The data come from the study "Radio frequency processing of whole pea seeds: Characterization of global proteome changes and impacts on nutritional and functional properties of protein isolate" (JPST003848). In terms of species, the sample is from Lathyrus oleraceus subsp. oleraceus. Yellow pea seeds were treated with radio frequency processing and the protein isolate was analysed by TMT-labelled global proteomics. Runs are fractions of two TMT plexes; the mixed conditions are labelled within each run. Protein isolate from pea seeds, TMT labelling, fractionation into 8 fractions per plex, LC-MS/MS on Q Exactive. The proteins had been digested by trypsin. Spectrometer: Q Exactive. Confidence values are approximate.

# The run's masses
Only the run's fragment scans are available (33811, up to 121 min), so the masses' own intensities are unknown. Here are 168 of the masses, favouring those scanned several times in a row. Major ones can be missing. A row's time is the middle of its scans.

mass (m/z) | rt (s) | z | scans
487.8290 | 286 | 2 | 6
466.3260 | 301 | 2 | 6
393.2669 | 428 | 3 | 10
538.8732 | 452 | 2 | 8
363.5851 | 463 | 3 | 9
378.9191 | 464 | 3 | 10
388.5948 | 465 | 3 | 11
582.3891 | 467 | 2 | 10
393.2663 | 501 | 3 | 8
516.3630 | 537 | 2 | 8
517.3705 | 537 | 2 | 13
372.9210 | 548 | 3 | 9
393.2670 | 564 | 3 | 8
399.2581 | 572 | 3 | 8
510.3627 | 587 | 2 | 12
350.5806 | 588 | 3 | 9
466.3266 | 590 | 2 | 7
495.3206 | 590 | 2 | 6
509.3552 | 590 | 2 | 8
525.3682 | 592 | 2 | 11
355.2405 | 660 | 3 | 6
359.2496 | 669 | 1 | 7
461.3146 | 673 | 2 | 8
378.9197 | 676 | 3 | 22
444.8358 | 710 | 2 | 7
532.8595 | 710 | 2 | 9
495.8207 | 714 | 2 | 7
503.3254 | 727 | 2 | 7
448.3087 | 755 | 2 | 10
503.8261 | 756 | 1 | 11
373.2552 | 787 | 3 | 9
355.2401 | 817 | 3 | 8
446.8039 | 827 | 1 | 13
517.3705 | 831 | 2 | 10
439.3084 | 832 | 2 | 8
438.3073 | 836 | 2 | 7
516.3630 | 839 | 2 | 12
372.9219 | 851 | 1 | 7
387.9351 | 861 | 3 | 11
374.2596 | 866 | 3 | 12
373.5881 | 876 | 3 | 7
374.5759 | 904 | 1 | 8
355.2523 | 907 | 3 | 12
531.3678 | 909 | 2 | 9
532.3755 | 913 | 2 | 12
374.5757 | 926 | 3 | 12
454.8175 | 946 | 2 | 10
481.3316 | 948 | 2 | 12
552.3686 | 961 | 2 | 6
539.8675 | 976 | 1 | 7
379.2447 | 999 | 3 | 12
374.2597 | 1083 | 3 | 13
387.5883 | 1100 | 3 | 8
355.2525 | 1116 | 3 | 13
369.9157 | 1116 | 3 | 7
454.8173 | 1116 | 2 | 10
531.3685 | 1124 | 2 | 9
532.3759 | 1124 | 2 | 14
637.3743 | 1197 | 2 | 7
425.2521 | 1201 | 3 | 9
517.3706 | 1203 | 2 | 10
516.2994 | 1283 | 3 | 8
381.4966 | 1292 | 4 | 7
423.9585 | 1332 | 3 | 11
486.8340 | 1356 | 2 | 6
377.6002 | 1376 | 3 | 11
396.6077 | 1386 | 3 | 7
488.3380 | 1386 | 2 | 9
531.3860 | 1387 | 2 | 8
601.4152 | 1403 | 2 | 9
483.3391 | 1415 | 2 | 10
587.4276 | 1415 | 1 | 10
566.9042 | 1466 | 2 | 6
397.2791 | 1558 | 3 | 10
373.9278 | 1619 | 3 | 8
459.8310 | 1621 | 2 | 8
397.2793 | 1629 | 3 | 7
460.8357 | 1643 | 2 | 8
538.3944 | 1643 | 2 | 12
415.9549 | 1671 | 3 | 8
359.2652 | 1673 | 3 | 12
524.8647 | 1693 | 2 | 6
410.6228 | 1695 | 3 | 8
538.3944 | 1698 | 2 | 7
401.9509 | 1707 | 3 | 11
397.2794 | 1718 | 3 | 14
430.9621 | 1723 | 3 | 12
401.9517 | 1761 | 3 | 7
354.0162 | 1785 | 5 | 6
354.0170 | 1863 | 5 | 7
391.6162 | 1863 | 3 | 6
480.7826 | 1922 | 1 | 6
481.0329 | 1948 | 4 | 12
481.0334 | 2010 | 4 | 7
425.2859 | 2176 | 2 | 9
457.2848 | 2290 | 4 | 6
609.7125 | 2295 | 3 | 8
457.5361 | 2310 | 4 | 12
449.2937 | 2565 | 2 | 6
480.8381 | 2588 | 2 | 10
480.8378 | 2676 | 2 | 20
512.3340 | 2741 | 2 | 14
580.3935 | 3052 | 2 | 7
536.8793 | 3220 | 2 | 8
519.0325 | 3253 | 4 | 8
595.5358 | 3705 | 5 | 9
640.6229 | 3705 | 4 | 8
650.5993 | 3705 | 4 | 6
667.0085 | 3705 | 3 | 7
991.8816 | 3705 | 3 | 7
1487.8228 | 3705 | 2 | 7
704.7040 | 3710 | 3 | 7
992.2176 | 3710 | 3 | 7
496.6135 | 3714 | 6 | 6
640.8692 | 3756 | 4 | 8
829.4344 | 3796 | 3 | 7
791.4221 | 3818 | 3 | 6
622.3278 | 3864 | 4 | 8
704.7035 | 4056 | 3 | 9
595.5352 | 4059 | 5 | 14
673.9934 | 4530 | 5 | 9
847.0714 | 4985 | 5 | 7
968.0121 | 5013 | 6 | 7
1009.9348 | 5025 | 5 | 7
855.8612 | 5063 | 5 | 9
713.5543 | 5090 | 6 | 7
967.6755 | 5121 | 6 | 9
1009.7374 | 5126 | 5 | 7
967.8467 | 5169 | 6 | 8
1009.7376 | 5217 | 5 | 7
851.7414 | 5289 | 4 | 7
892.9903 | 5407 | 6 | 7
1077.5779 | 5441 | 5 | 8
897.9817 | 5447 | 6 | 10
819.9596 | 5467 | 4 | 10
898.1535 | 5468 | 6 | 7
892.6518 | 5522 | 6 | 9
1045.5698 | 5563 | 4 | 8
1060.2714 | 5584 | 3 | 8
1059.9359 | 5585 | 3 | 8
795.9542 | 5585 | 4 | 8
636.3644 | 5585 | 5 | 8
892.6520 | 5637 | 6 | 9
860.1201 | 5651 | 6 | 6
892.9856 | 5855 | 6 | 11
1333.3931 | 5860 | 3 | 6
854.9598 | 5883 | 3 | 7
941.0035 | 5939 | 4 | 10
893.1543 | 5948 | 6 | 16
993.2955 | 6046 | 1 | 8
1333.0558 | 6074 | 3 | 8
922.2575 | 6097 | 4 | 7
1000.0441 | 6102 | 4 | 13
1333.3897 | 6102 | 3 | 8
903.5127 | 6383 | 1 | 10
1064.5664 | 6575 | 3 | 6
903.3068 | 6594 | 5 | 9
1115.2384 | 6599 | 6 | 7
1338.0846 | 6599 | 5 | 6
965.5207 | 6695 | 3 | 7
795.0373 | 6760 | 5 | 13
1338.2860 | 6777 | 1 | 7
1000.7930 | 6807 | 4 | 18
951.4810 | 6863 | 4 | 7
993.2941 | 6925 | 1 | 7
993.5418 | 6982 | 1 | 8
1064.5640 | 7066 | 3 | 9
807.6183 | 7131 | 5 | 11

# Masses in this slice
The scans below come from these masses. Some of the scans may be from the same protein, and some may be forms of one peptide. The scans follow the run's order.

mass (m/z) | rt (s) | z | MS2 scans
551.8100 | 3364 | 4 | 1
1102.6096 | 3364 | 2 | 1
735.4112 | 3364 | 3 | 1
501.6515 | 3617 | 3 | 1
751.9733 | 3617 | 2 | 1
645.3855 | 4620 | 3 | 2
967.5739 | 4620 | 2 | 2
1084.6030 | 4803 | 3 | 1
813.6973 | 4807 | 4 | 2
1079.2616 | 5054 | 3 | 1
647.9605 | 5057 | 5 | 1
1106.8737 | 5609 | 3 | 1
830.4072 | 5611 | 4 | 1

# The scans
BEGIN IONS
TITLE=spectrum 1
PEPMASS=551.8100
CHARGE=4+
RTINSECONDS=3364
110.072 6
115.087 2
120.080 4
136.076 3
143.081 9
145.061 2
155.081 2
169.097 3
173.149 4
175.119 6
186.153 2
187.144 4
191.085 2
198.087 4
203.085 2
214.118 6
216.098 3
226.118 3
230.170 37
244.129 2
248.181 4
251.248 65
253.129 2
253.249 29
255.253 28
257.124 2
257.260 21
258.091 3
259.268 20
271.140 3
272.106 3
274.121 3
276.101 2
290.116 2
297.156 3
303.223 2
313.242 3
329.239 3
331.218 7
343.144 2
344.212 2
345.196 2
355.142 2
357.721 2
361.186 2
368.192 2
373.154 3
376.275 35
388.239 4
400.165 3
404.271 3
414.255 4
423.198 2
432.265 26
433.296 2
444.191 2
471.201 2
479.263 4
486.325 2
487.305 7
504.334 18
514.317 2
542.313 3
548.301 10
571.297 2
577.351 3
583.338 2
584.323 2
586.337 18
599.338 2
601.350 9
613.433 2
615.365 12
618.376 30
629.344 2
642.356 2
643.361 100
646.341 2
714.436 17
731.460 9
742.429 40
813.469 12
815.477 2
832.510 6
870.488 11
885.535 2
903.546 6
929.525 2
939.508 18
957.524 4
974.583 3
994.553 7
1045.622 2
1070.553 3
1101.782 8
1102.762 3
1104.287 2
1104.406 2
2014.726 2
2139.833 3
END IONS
Putative IDs:
#1 [TMT6plex]-TTPGGVAGSMAAAATLNQK[TMT6plex] 99%
Source protein: SMP domain-containing protein (KIW84_061671, A0A9D4W4V1)
Explained peaks: {"115.087": "internal-AA-CO", "143.081": "internal-AA", "145.061": "internal-GS", "155.081": "internal-PG", "198.087": "internal-AGS-H2O", "203.085": "internal-MA", "214.118": "internal-GGV", "216.098": "internal-AGS", "226.118": "internal-AAT-H2O", "230.170": "whole tag", "244.129": "internal-AAT", "258.091": "internal-GSM-H2O", "272.106": "internal-SMA-H2O", "274.121": "internal-MAA", "276.101": "internal-GSM", "290.116": "internal-SMA", "303.223": "a1", "331.218": "b1", "357.721": "y4-NH3++", "376.275": "y1", "404.271": "a2", "414.255": "b2-H2O", "432.265": "b2", "486.325": "y2-H2O", "487.305": "y2-NH3", "504.334": "y2", "586.337": "b4", "601.350": "y3-NH3", "615.365": "a5", "618.376": "y3", "643.361": "b5", "714.436": "y4-NH3", "731.460": "y4", "742.429": "b6", "813.469": "b7", "815.477": "y5-NH3", "832.510": "y5", "870.488": "b8", "885.535": "y6-H2O", "903.546": "y6", "929.525": "a9", "939.508": "b9-H2O", "957.524": "b9", "974.583": "y7", "1045.622": "y8", "1070.553": "b10-H2O"}

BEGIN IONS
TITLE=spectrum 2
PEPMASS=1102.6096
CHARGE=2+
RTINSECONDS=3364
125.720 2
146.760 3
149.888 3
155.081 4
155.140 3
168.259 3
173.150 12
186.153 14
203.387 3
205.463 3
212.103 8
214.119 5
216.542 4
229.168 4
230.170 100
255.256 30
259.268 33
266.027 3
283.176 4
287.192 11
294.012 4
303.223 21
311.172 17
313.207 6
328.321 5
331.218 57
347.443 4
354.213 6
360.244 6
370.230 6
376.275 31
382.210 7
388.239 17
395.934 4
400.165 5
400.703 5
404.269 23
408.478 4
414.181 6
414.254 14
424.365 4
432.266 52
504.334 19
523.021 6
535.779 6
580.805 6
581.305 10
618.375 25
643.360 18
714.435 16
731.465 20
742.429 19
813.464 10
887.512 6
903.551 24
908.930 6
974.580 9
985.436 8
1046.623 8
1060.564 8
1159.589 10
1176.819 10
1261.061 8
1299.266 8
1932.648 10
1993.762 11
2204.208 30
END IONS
Same neutral mass as scan 1, in a different charge state and at about the same time. Shared peaks include that scan's b6, b7, y1, y2, y3, y4, y6 and y7.
Putative IDs:
#1 [TMT6plex]-TTPGGVAGSMAAAATLNQK[TMT6plex] 99%
Source protein: SMP domain-containing protein (KIW84_061671, A0A9D4W4V1)
Explained peaks: {"155.081": "internal-PG", "212.103": "internal-PGG", "214.119": "internal-GGV", "230.170": "whole tag", "303.223": "a1", "311.172": "internal-PGGV", "331.218": "b1", "376.275": "y1", "382.210": "internal-PGGVA", "404.269": "a2", "414.254": "b2-H2O", "432.266": "b2", "504.334": "y2", "618.375": "y3", "643.360": "b5", "714.435": "y4-NH3", "731.465": "y4", "742.429": "b6", "813.464": "b7", "903.551": "y6", "974.580": "y7", "1159.589": "b11", "2204.208": "p"}

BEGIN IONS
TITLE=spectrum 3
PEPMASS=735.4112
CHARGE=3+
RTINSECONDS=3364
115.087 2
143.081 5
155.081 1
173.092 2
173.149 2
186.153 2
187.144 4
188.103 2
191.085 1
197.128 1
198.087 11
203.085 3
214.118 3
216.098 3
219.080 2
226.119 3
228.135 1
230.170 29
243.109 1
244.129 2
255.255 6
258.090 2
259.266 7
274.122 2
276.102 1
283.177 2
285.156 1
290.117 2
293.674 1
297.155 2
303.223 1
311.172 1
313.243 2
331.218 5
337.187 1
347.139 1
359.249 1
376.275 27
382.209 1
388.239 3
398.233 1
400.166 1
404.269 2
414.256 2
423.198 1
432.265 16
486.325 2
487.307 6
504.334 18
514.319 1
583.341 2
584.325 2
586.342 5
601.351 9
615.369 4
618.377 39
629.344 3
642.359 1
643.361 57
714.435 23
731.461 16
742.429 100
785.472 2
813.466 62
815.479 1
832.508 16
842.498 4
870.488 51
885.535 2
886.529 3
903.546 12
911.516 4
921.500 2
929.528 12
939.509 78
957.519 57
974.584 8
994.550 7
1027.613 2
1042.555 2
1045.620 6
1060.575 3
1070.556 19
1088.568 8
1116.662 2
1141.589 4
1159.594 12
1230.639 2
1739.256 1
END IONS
Same neutral mass as scan 1, at another charge and at about the same time. Shared peaks include that scan's y1, y2, y3, y4, y5, y6, y7 and y8.
Putative IDs:
#1 [TMT6plex]-TTPGGVAGSMAAAATLNQK[TMT6plex] 99%
Source protein: SMP domain-containing protein (KIW84_061671, A0A9D4W4V1)
Explained peaks: {"115.087": "internal-AA-CO", "143.081": "internal-AA", "155.081": "internal-PG", "173.092": "internal-AT", "191.085": "internal-SM-CO", "198.087": "internal-AGS-H2O", "203.085": "internal-MA", "214.118": "internal-GGV", "216.098": "internal-AGS", "219.080": "internal-SM", "226.119": "internal-AAT-H2O", "228.135": "internal-LN", "230.170": "whole tag", "243.109": "internal-NQ", "244.129": "internal-AAT", "258.090": "internal-GSM-H2O", "274.122": "internal-MAA", "276.102": "internal-GSM", "285.156": "internal-GGVA", "290.117": "internal-SMA", "303.223": "a1", "311.172": "internal-PGGV", "331.218": "b1", "347.139": "internal-AGSM", "359.249": "y1-NH3", "376.275": "y1", "382.209": "internal-PGGVA", "404.269": "a2", "414.256": "b2-H2O", "432.265": "b2", "486.325": "y2-H2O", "487.307": "y2-NH3", "504.334": "y2", "586.342": "b4", "601.351": "y3-NH3", "615.369": "a5", "618.377": "y3", "643.361": "b5", "714.435": "y4-NH3", "731.461": "y4", "742.429": "b6", "785.472": "a7", "813.466": "b7", "815.479": "y5-NH3", "832.508": "y5", "842.498": "a8", "870.488": "b8", "885.535": "y6-H2O", "903.546": "y6", "929.528": "a9", "939.509": "b9-H2O", "957.519": "b9", "974.584": "y7", "1027.613": "y8-H2O", "1045.620": "y8", "1070.556": "b10-H2O", "1088.568": "b10", "1116.662": "y9", "1141.589": "b11-H2O", "1159.594": "b11", "1230.639": "b12"}

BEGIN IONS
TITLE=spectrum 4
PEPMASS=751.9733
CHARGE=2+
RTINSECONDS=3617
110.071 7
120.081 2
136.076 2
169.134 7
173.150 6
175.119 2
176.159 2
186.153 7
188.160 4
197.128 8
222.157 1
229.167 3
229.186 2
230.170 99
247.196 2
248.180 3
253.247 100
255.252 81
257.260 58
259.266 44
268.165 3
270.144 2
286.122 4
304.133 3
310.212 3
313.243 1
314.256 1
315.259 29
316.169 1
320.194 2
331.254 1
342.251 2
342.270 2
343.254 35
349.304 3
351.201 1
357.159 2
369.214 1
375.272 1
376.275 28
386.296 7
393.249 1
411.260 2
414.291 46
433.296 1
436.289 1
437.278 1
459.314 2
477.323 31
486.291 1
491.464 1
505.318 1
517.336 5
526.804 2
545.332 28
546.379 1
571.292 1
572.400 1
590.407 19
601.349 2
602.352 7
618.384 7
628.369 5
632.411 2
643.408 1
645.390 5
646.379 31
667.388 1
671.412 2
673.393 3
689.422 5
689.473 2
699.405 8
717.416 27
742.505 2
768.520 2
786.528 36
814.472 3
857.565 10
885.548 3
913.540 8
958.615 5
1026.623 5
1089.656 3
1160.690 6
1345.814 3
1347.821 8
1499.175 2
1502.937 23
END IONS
Putative IDs:
#1 [TMT6plex]-IAMTAPVITK[TMT6plex] 99%
Source protein: SOUL heme-binding family protein (KIW84_076631, A0A9D4VYD1)
Explained peaks: {"169.134": "internal-PV-CO", "197.128": "internal-PV", "230.170": "whole tag", "268.165": "internal-APV", "270.144": "internal-TAP", "286.122": "internal-AMT-H2O", "304.133": "internal-AMT", "310.212": "internal-PVI", "315.259": "a1", "343.254": "b1", "369.214": "internal-TAPV", "376.275": "y1", "386.296": "a2", "411.260": "internal-PVIT", "414.291": "b2", "459.314": "y2-H2O", "477.323": "y2", "517.336": "a3", "545.332": "b3", "572.400": "y3-H2O", "590.407": "y3", "618.384": "a4", "628.369": "b4-H2O", "646.379": "b4", "689.422": "a5", "689.473": "y4", "699.405": "b5-H2O", "717.416": "b5", "768.520": "y5-H2O", "786.528": "y5", "814.472": "b6", "857.565": "y6", "885.548": "a7", "913.540": "b7", "958.615": "y7", "1026.623": "b8", "1089.656": "y8", "1160.690": "y9", "1502.937": "p"}

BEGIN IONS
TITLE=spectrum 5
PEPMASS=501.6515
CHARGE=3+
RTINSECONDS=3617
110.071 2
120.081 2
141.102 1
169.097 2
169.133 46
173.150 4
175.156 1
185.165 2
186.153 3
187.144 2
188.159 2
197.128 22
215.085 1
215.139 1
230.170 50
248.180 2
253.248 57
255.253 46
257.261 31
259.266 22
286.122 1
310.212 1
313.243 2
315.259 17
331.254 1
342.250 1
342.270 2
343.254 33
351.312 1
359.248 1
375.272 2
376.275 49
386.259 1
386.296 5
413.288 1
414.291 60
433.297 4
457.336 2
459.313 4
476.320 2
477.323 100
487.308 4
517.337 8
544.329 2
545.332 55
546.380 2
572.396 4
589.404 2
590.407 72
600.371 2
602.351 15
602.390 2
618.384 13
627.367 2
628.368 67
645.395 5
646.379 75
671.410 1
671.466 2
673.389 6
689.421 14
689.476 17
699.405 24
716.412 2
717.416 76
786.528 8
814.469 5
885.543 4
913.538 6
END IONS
The same neutral mass as scan 4, in a different charge state and at about the same time. Recurring here: that scan's b5, b6, b7, y1, y2, y3, y4 and y5.
Putative IDs:
#1 [TMT6plex]-IAMTAPVITK[TMT6plex] 99%
Source protein: SOUL heme-binding family protein (KIW84_076631, A0A9D4VYD1)
Explained peaks: {"141.102": "internal-AP-CO", "169.097": "internal-AP", "169.133": "internal-PV-CO", "187.144": "internal-IT-CO", "197.128": "internal-PV", "215.139": "internal-IT", "230.170": "whole tag", "310.212": "internal-PVI", "315.259": "a1", "343.254": "b1", "359.248": "y1-NH3", "376.275": "y1", "386.296": "a2", "414.291": "b2", "459.313": "y2-H2O", "477.323": "y2", "517.337": "a3", "545.332": "b3", "572.396": "y3-H2O", "590.407": "y3", "618.384": "a4", "628.368": "b4-H2O", "646.379": "b4", "671.466": "y4-H2O", "689.421": "a5", "689.476": "y4", "699.405": "b5-H2O", "717.416": "b5", "786.528": "y5", "814.469": "b6", "885.543": "a7", "913.538": "b7"}

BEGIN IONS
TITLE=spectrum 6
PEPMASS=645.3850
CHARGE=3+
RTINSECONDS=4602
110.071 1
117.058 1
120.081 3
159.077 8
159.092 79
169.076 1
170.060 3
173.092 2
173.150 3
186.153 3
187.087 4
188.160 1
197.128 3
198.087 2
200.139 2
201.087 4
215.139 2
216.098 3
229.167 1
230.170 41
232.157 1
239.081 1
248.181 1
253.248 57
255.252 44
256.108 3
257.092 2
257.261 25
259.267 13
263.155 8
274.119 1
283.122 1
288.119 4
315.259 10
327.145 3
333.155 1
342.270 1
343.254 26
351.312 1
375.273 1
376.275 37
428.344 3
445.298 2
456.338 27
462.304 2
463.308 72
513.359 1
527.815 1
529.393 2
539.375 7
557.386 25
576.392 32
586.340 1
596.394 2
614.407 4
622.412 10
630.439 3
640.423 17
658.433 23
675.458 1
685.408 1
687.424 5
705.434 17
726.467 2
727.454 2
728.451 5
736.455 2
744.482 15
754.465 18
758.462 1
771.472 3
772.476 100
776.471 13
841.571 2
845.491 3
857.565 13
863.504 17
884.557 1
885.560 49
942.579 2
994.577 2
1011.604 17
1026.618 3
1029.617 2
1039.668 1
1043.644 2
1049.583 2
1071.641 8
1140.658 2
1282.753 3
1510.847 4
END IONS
Putative IDs:
#1 [TMT6plex]-ILTTNLWSAELSK[TMT6plex] 99%
Source protein: UDP-glucose 6-dehydrogenase (KIW84_036069, A0A9D4Y3M5)
Explained peaks: {"159.077": "internal-SA", "159.092": "imm W", "173.092": "internal-AE-CO", "197.128": "internal-LT-H2O", "198.087": "internal-TN-H2O", "201.087": "internal-AE", "215.139": "internal-LT", "216.098": "internal-TN", "230.170": "whole tag", "232.157": "y2++", "256.108": "internal-WS-H2O", "274.119": "internal-WS", "288.119": "internal-SAE", "315.259": "a1", "343.254": "b1", "376.275": "y1", "428.344": "a2", "445.298": "y2-H2O", "456.338": "b2", "463.308": "y2", "529.393": "a3", "539.375": "b3-H2O", "557.386": "b3", "576.392": "y3", "630.439": "a4", "640.423": "b4-H2O", "658.433": "b4", "687.424": "y4-H2O", "705.434": "y4", "744.482": "a5", "754.465": "b5-H2O", "758.462": "y5-H2O", "772.476": "b5", "776.471": "y5", "845.491": "y6-H2O", "857.565": "a6", "863.504": "y6", "885.560": "b6", "1043.644": "a7", "1049.583": "y7", "1071.641": "b7", "1140.658": "b8-H2O"}

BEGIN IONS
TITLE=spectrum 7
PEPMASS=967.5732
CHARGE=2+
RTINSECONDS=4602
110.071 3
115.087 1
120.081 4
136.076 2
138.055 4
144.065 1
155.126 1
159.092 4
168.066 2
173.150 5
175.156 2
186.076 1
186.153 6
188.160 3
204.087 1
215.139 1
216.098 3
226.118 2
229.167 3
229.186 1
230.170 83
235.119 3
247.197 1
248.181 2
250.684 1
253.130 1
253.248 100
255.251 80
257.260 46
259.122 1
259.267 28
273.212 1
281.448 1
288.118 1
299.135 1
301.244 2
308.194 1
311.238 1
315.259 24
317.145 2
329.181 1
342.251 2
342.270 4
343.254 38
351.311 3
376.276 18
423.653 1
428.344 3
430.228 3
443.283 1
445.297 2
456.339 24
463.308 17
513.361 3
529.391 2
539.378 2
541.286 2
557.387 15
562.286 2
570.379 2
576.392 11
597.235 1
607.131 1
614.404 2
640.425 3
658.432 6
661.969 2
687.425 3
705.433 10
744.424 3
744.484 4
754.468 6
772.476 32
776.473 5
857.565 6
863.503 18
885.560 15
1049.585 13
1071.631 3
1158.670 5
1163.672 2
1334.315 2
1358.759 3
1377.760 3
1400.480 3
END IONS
Same neutral mass as scan 6, in a different charge state and at about the same time. Shared peaks include that scan's b7, y1, y2, y3, y4, y5, y6 and y7.
Putative IDs:
#1 [TMT6plex]-ILTTNLWSAELSK[TMT6plex] 99%
Source protein: UDP-glucose 6-dehydrogenase (KIW84_036069, A0A9D4Y3M5)
Explained peaks: {"159.092": "imm W", "230.170": "whole tag", "288.118": "internal-SAE", "299.135": "internal-TTN-H2O", "315.259": "a1", "317.145": "internal-TTN", "329.181": "internal-TNL", "343.254": "b1", "376.276": "y1", "428.344": "a2", "430.228": "internal-LTTN", "445.297": "y2-H2O", "456.339": "b2", "463.308": "y2", "529.391": "a3", "539.378": "b3-H2O", "557.387": "b3", "576.392": "y3", "640.425": "b4-H2O", "658.432": "b4", "687.425": "y4-H2O", "705.433": "y4", "744.484": "a5", "754.468": "b5-H2O", "772.476": "b5", "776.473": "y5", "857.565": "a6", "863.503": "y6", "885.560": "b6", "1049.585": "y7", "1071.631": "b7", "1158.670": "b8", "1358.759": "b10", "1377.760": "y10"}

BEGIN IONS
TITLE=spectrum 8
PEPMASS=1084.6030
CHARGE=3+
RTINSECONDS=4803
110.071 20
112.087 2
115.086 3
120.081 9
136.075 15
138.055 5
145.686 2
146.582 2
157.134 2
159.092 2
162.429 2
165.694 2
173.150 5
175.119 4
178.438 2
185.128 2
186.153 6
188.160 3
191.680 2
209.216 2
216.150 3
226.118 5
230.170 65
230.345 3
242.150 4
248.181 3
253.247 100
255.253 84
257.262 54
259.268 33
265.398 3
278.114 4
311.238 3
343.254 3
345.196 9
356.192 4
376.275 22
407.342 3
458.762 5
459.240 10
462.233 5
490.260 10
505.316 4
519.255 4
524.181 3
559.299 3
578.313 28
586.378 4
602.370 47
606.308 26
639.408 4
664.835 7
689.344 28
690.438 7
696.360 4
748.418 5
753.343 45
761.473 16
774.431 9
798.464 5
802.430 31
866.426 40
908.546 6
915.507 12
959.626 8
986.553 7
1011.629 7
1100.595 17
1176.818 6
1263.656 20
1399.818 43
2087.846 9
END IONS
Putative IDs:
#1 [TMT6plex]-DGGFM[Oxidation]ILANYIGALGNPQNTK[TMT6plex]PEK[TMT6plex] 90%
Source protein: SOUL heme-binding family protein (KIW84_076631, A0A9D4VYD1)
Explained peaks: {"120.081": "imm F", "136.075": "imm Y", "230.170": "whole tag", "242.150": "internal-IGA", "345.196": "b1", "356.192": "internal-ALGN", "376.275": "y1", "459.240": "b3", "462.233": "internal-LANY", "505.316": "y2", "578.313": "a4", "602.370": "y3", "606.308": "b4", "689.344": "b5-CH4SO", "753.343": "b5", "798.464": "internal-PQNTK[TMT6plex]", "802.430": "b6-CH4SO", "866.426": "b6", "915.507": "b7-CH4SO", "959.626": "y4", "986.553": "b8-CH4SO", "1100.595": "b9-CH4SO", "1263.656": "b10-CH4SO", "1399.818": "y8"}

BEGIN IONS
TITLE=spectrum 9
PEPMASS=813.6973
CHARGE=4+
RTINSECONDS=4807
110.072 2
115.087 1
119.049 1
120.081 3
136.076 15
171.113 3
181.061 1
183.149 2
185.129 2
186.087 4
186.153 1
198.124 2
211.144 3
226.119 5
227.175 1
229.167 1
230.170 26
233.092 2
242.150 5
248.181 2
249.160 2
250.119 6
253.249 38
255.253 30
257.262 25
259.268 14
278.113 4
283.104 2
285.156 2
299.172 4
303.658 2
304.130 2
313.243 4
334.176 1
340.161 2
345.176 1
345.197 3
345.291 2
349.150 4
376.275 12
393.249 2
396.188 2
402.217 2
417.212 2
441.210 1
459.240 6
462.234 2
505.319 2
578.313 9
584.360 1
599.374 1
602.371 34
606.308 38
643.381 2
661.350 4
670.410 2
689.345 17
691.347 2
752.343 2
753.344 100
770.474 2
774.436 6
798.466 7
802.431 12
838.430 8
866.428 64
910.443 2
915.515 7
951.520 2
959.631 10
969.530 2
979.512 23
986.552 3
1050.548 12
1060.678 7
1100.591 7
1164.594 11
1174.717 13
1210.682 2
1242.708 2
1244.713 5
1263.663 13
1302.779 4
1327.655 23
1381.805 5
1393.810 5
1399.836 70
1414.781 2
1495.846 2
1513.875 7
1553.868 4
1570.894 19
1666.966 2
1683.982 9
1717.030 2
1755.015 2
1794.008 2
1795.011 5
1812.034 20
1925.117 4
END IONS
Same neutral mass as scan 8, at another charge and at about the same time. Recurring here: that scan's b4, b5, b6, y1, y2, y3, y4 and y8.
Putative IDs:
#1 [TMT6plex]-DGGFM[Oxidation]ILANYIGALGNPQNTK[TMT6plex]PEK[TMT6plex] 99%
Source protein: SOUL heme-binding family protein (KIW84_076631, A0A9D4VYD1)
Explained peaks: {"120.081": "imm F", "136.076": "imm Y", "171.113": "internal-IG", "185.129": "internal-LA", "186.087": "internal-AN", "198.124": "internal-PQ-CO", "226.119": "internal-PQ", "227.175": "internal-IL", "230.170": "whole tag", "242.150": "internal-IGA", "250.119": "internal-NY-CO", "278.113": "internal-NY", "285.156": "internal-LGN", "299.172": "internal-LAN", "334.176": "internal-YIG", "340.161": "internal-NPQ", "345.197": "b1", "349.150": "internal-ANY", "376.275": "y1", "402.217": "b2", "441.210": "internal-PQNT", "459.240": "b3", "462.234": "internal-LANY", "505.319": "y2", "578.313": "a4", "584.360": "y3-H2O", "602.371": "y3", "606.308": "b4", "643.381": "y7-NH3++", "670.410": "internal-NTK[TMT6plex]P", "689.345": "b5-CH4SO", "753.344": "b5", "798.466": "internal-PQNTK[TMT6plex]", "802.431": "b6-CH4SO", "838.430": "a6", "866.428": "b6", "915.515": "b7-CH4SO", "951.520": "a7", "959.631": "y4", "979.512": "b7", "986.552": "b8-CH4SO", "1050.548": "b8", "1060.678": "y5", "1100.591": "b9-CH4SO", "1164.594": "b9", "1174.717": "y6", "1263.663": "b10-CH4SO", "1302.779": "y7", "1327.655": "b10", "1399.836": "y8", "1513.875": "y9", "1553.868": "y10-NH3", "1570.894": "y10", "1666.966": "y11-NH3", "1683.982": "y11", "1755.015": "y12", "1795.011": "y13-NH3", "1812.034": "y13", "1925.117": "y14"}

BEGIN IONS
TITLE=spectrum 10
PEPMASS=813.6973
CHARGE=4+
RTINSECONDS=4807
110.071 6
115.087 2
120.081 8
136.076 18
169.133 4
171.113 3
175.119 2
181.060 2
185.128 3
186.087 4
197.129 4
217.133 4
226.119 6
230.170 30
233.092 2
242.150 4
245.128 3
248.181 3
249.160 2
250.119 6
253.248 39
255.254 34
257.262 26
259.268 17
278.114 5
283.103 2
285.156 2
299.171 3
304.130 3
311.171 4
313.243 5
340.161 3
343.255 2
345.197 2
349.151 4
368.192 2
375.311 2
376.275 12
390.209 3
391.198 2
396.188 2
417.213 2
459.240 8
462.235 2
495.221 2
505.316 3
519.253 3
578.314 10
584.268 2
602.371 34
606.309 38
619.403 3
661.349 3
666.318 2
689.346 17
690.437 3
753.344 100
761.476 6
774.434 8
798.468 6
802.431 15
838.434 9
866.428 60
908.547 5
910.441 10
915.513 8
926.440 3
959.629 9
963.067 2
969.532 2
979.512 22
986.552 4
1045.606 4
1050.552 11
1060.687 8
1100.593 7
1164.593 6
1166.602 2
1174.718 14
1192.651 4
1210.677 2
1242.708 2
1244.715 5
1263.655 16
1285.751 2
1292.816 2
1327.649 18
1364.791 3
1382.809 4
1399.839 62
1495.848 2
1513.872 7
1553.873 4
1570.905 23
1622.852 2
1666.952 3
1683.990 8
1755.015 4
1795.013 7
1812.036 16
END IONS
The same precursor as scan 9 and at about the same time. Recurring here: scan 9's y4, y6, y8, y9, y10, y11, y12 and y13.
Putative IDs:
#1 [TMT6plex]-DGGFM[Oxidation]ILANYIGALGNPQNTK[TMT6plex]PEK[TMT6plex] 99%
Source protein: SOUL heme-binding family protein (KIW84_076631, A0A9D4VYD1)
Explained peaks: {"120.081": "imm F", "136.076": "imm Y", "171.113": "internal-IG", "185.128": "internal-LA", "186.087": "internal-AN", "226.119": "internal-PQ", "230.170": "whole tag", "242.150": "internal-IGA", "250.119": "internal-NY-CO", "278.114": "internal-NY", "285.156": "internal-LGN", "299.171": "internal-LAN", "340.161": "internal-NPQ", "345.197": "b1", "349.151": "internal-ANY", "376.275": "y1", "391.198": "internal-NYI", "459.240": "b3", "462.235": "internal-LANY", "505.316": "y2", "578.314": "a4", "602.371": "y3", "606.309": "b4", "689.346": "b5-CH4SO", "753.344": "b5", "798.468": "internal-PQNTK[TMT6plex]", "802.431": "b6-CH4SO", "838.434": "a6", "866.428": "b6", "915.513": "b7-CH4SO", "959.629": "y4", "963.067": "y14++", "979.512": "b7", "986.552": "b8-CH4SO", "1050.552": "b8", "1100.593": "b9-CH4SO", "1164.593": "b9", "1174.718": "y6", "1263.655": "b10-CH4SO", "1285.751": "y7-NH3", "1327.649": "b10", "1382.809": "y8-NH3", "1399.839": "y8", "1513.872": "y9", "1553.873": "y10-NH3", "1570.905": "y10", "1666.952": "y11-NH3", "1683.990": "y11", "1755.015": "y12", "1795.013": "y13-NH3", "1812.036": "y13"}

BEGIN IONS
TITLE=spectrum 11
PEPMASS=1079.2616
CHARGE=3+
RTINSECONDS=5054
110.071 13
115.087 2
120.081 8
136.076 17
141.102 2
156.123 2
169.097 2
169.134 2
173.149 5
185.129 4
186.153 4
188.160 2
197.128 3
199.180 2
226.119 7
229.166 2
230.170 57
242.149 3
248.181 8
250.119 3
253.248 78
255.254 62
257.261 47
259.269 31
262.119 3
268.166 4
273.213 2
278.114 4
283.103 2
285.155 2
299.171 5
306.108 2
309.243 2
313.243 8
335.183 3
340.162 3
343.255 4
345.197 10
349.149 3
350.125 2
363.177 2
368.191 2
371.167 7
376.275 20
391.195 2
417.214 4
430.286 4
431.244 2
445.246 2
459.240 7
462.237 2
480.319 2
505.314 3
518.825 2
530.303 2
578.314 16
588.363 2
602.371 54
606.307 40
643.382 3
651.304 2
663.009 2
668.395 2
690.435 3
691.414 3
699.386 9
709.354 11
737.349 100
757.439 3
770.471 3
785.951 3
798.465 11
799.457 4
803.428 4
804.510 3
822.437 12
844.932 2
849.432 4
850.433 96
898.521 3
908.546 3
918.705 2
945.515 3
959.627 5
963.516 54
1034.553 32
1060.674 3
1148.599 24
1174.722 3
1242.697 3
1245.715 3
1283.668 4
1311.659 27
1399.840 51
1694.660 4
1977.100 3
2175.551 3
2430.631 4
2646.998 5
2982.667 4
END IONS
Relative to scan 9, this peptide measures about 16.00 Da lighter. The peaks in common include that scan's b4, y1, y2, y3, y4, y5, y6 and y8. Shifted by that mass: that scan's b5 to 737.349, b6 to 850.433, b7 to 963.516, b8 to 1034.553, b9 to 1148.599.
Putative IDs:
#1 [TMT6plex]-DGGFMILANYIGALGNPQNTK[TMT6plex]PEK[TMT6plex] 99%
Source protein: SOUL heme-binding family protein (KIW84_076631, A0A9D4VYD1)
Explained peaks: {"120.081": "imm F", "136.076": "imm Y", "185.129": "internal-LA", "226.119": "internal-PQ", "230.170": "whole tag", "242.149": "internal-IGA", "250.119": "internal-NY-CO", "262.119": "internal-GGF", "278.114": "internal-NY", "285.155": "internal-LGN", "299.171": "internal-LAN", "340.162": "internal-NPQ", "345.197": "b1", "349.149": "internal-ANY", "376.275": "y1", "391.195": "internal-NYI", "431.244": "a3", "459.240": "b3", "462.237": "internal-LANY", "480.319": "y4++", "505.314": "y2", "578.314": "a4", "602.371": "y3", "606.307": "b4", "643.382": "y7-NH3++", "691.414": "y8-H2O++", "709.354": "a5", "737.349": "b5", "757.439": "y9++", "785.951": "y10++", "798.465": "internal-PQNTK[TMT6plex]", "822.437": "a6", "850.433": "b6", "945.515": "b7-H2O", "959.627": "y4", "963.516": "b7", "1034.553": "b8", "1060.674": "y5", "1148.599": "b9", "1174.722": "y6", "1283.668": "a10", "1311.659": "b10", "1399.840": "y8"}

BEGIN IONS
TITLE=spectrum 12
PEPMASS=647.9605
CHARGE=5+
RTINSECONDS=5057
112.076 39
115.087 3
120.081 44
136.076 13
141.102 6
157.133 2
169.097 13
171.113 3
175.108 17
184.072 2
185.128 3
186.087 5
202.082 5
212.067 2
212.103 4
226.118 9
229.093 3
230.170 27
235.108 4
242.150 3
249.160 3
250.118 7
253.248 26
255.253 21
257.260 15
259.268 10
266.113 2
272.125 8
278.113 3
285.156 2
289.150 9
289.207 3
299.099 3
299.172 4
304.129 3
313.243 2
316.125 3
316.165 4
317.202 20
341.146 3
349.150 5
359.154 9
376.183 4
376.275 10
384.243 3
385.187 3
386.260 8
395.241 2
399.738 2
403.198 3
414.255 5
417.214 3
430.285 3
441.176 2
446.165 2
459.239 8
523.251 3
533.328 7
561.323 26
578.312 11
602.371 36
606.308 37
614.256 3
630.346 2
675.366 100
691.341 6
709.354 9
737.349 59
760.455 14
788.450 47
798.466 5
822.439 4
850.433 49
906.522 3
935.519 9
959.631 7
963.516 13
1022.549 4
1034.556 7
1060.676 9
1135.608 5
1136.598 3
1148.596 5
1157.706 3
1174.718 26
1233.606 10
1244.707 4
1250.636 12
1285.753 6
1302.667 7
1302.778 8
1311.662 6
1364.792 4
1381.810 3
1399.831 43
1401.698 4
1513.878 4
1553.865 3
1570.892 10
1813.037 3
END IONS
The same neutral mass as scan 11, at another charge and at about the same time. Recurring here: scan 11's b9, b10, y1, y3, y4, y5, y6 and y8.
Putative IDs:
#1 [TMT6plex]-DGGFMILANYIGALGNPQNTK[TMT6plex]PEK[TMT6plex] 99%
Source protein: SOUL heme-binding family protein (KIW84_076631, A0A9D4VYD1)
Explained peaks: {"120.081": "imm F", "136.076": "imm Y", "157.133": "internal-LA-CO", "171.113": "internal-IG", "185.128": "internal-LA", "186.087": "internal-AN", "212.103": "internal-NP", "226.118": "internal-PQ", "230.170": "whole tag", "242.150": "internal-IGA", "250.118": "internal-NY-CO", "278.113": "internal-NY", "285.156": "internal-LGN", "299.172": "internal-LAN", "317.202": "a1", "349.150": "internal-ANY", "376.275": "y1", "459.239": "b3", "578.312": "a4", "602.371": "y3", "606.308": "b4", "709.354": "a5", "737.349": "b5", "798.466": "internal-PQNTK[TMT6plex]", "822.439": "a6", "850.433": "b6", "906.522": "y13++", "935.519": "a7", "959.631": "y4", "963.516": "b7", "1034.556": "b8", "1060.676": "y5", "1148.596": "b9", "1174.718": "y6", "1285.753": "y7-NH3", "1302.778": "y7", "1311.662": "b10", "1381.810": "y8-H2O", "1399.831": "y8", "1513.878": "y9", "1553.865": "y10-NH3", "1570.892": "y10"}

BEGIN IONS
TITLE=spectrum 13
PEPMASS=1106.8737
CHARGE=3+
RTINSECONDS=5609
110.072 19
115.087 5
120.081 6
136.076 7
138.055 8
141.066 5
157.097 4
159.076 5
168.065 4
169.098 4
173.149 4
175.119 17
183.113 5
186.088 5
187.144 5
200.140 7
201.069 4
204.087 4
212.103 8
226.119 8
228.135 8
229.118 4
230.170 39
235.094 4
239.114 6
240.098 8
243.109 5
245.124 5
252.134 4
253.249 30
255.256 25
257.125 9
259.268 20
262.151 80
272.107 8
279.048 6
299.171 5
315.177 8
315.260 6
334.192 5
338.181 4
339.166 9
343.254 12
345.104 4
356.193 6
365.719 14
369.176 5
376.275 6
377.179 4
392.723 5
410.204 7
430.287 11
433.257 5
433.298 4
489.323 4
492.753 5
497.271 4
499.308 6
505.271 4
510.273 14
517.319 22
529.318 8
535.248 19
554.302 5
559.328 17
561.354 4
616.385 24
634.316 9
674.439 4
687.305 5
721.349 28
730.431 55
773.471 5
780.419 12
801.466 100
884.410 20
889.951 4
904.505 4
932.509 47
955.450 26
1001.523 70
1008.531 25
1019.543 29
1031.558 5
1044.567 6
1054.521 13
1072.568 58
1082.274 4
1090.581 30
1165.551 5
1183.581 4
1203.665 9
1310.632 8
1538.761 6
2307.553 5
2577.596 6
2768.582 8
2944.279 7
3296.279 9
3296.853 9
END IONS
Putative IDs:
#1 [+229.1629]-ISSVNAMSALC[+45.9877]EATGANIQQVAYSVGTDSR 90%
Source protein: UDP-glucose 6-dehydrogenase (KIW84_036069, A0A9D4Y3M5)
Explained peaks: {"136.076": "imm Y", "141.066": "internal-SA-H2O", "157.097": "internal-VG", "159.076": "internal-SA", "175.119": "y1", "186.088": "internal-NA", "200.140": "internal-NI-CO", "228.135": "internal-NI", "230.170": "whole tag", "243.109": "internal-GAN", "245.124": "y2-NH3", "257.125": "internal-QQ", "262.151": "y2", "279.048": "internal-C[+45.9877]E", "299.171": "internal-ANI", "315.260": "a1", "343.254": "b1", "356.193": "internal-NIQ", "377.179": "y3", "430.287": "b2", "489.323": "a3", "499.308": "b3-H2O", "517.319": "b3", "535.248": "y5", "616.385": "b4", "634.316": "y6", "721.349": "y7", "730.431": "b5", "773.471": "a6", "801.466": "b6", "884.410": "y8", "932.509": "b7", "955.450": "y9", "1001.523": "b8-H2O", "1019.543": "b8", "1054.521": "y10", "1072.568": "b9-H2O", "1090.581": "b9", "1165.551": "y11-NH3", "1203.665": "b10", "1310.632": "y12"}

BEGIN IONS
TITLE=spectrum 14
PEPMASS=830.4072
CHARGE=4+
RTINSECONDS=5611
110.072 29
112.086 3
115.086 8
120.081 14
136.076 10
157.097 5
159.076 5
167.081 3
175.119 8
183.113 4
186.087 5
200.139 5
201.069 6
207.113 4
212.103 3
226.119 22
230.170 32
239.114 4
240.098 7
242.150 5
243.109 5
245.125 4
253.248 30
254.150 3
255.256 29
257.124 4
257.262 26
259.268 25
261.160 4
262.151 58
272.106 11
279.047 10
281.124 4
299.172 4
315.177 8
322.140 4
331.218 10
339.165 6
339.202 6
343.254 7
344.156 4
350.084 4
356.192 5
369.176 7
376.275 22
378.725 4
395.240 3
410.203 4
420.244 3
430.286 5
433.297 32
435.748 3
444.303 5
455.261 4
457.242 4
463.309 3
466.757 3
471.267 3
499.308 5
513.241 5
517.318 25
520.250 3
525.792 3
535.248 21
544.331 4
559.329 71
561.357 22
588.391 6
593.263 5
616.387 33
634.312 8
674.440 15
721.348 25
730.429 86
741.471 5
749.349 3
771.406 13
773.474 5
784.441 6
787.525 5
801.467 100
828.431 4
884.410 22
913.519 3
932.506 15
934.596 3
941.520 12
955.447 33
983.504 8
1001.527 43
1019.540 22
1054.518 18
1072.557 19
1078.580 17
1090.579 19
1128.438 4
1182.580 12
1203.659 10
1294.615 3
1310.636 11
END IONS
Same neutral mass as scan 13, at another charge and at about the same time. Shared peaks include that scan's y2, y5, y6, y7, y8, y9, y10 and y12.
Putative IDs:
#1 [+229.1629]-ISSVNAMSALC[+45.9877]EATGANIQQVAYSVGTDSR 90%
Source protein: UDP-glucose 6-dehydrogenase (KIW84_036069, A0A9D4Y3M5)
Explained peaks: {"112.086": "imm R-NH3", "136.076": "imm Y", "157.097": "internal-VG", "159.076": "internal-SA", "175.119": "y1", "186.087": "internal-NA", "230.170": "whole tag", "242.150": "internal-IQ", "243.109": "internal-GAN", "245.125": "y2-NH3", "257.124": "internal-QQ", "262.151": "y2", "279.047": "internal-C[+45.9877]E", "299.172": "internal-ANI", "322.140": "internal-AYS", "343.254": "b1", "344.156": "internal-TGAN", "350.084": "internal-C[+45.9877]EA", "356.192": "internal-NIQ", "430.286": "b2", "499.308": "b3-H2O", "517.318": "b3", "535.248": "y5", "588.391": "a4", "616.387": "b4", "634.312": "y6", "721.348": "y7", "730.429": "b5", "773.474": "a6", "784.441": "b6-NH3", "801.467": "b6", "884.410": "y8", "932.506": "b7", "955.447": "y9", "1001.527": "b8-H2O", "1019.540": "b8", "1054.518": "y10", "1072.557": "b9-H2O", "1090.579": "b9", "1182.580": "y11", "1203.659": "b10", "1310.636": "y12"}

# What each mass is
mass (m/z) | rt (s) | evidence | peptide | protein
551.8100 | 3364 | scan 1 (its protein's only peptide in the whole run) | [TMT6plex]-TTPGGVAGSMAAAATLNQK[TMT6plex] | SMP domain-containing protein (A0A9D4W4V1) (rests on one peptide)
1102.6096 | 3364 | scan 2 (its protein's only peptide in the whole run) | [TMT6plex]-TTPGGVAGSMAAAATLNQK[TMT6plex] | SMP domain-containing protein (A0A9D4W4V1) (rests on one peptide)
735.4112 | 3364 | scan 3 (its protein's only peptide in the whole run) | [TMT6plex]-TTPGGVAGSMAAAATLNQK[TMT6plex] | SMP domain-containing protein (A0A9D4W4V1) (rests on one peptide)
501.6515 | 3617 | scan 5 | [TMT6plex]-IAMTAPVITK[TMT6plex] | SOUL heme-binding family protein (A0A9D4VYD1)
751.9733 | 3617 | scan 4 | [TMT6plex]-IAMTAPVITK[TMT6plex] | SOUL heme-binding family protein (A0A9D4VYD1)
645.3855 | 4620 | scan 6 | [TMT6plex]-ILTTNLWSAELSK[TMT6plex] | UDP-glucose 6-dehydrogenase (A0A9D4Y3M5)
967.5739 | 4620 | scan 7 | [TMT6plex]-ILTTNLWSAELSK[TMT6plex] | UDP-glucose 6-dehydrogenase (A0A9D4Y3M5)
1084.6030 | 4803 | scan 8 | [TMT6plex]-DGGFM[Oxidation]ILANYIGALGNPQNTK[TMT6plex]PEK[TMT6plex] | SOUL heme-binding family protein (A0A9D4VYD1)
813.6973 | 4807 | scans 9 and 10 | [TMT6plex]-DGGFM[Oxidation]ILANYIGALGNPQNTK[TMT6plex]PEK[TMT6plex] | SOUL heme-binding family protein (A0A9D4VYD1)
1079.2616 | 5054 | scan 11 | [TMT6plex]-DGGFMILANYIGALGNPQNTK[TMT6plex]PEK[TMT6plex] | SOUL heme-binding family protein (A0A9D4VYD1)
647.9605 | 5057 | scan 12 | [TMT6plex]-DGGFMILANYIGALGNPQNTK[TMT6plex]PEK[TMT6plex] | SOUL heme-binding family protein (A0A9D4VYD1)
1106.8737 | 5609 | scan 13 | [+229.1629]-ISSVNAMSALC[+45.9877]EATGANIQQVAYSVGTDSR | UDP-glucose 6-dehydrogenase (A0A9D4Y3M5)
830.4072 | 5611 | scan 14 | [+229.1629]-ISSVNAMSALC[+45.9877]EATGANIQQVAYSVGTDSR | UDP-glucose 6-dehydrogenase (A0A9D4Y3M5)

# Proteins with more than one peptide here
- Scans 4, 5, 8, 9, 10, 11 and 12: 2 peptides of SOUL heme-binding family protein (KIW84_076631, A0A9D4VYD1). These scans cover residues 79-112 of its 227 residues.
- Scans 6, 7, 13 and 14: 2 peptides of UDP-glucose 6-dehydrogenase (KIW84_036069, A0A9D4Y3M5). These scans cover residues 204-216 and 227-256 of its 480 residues.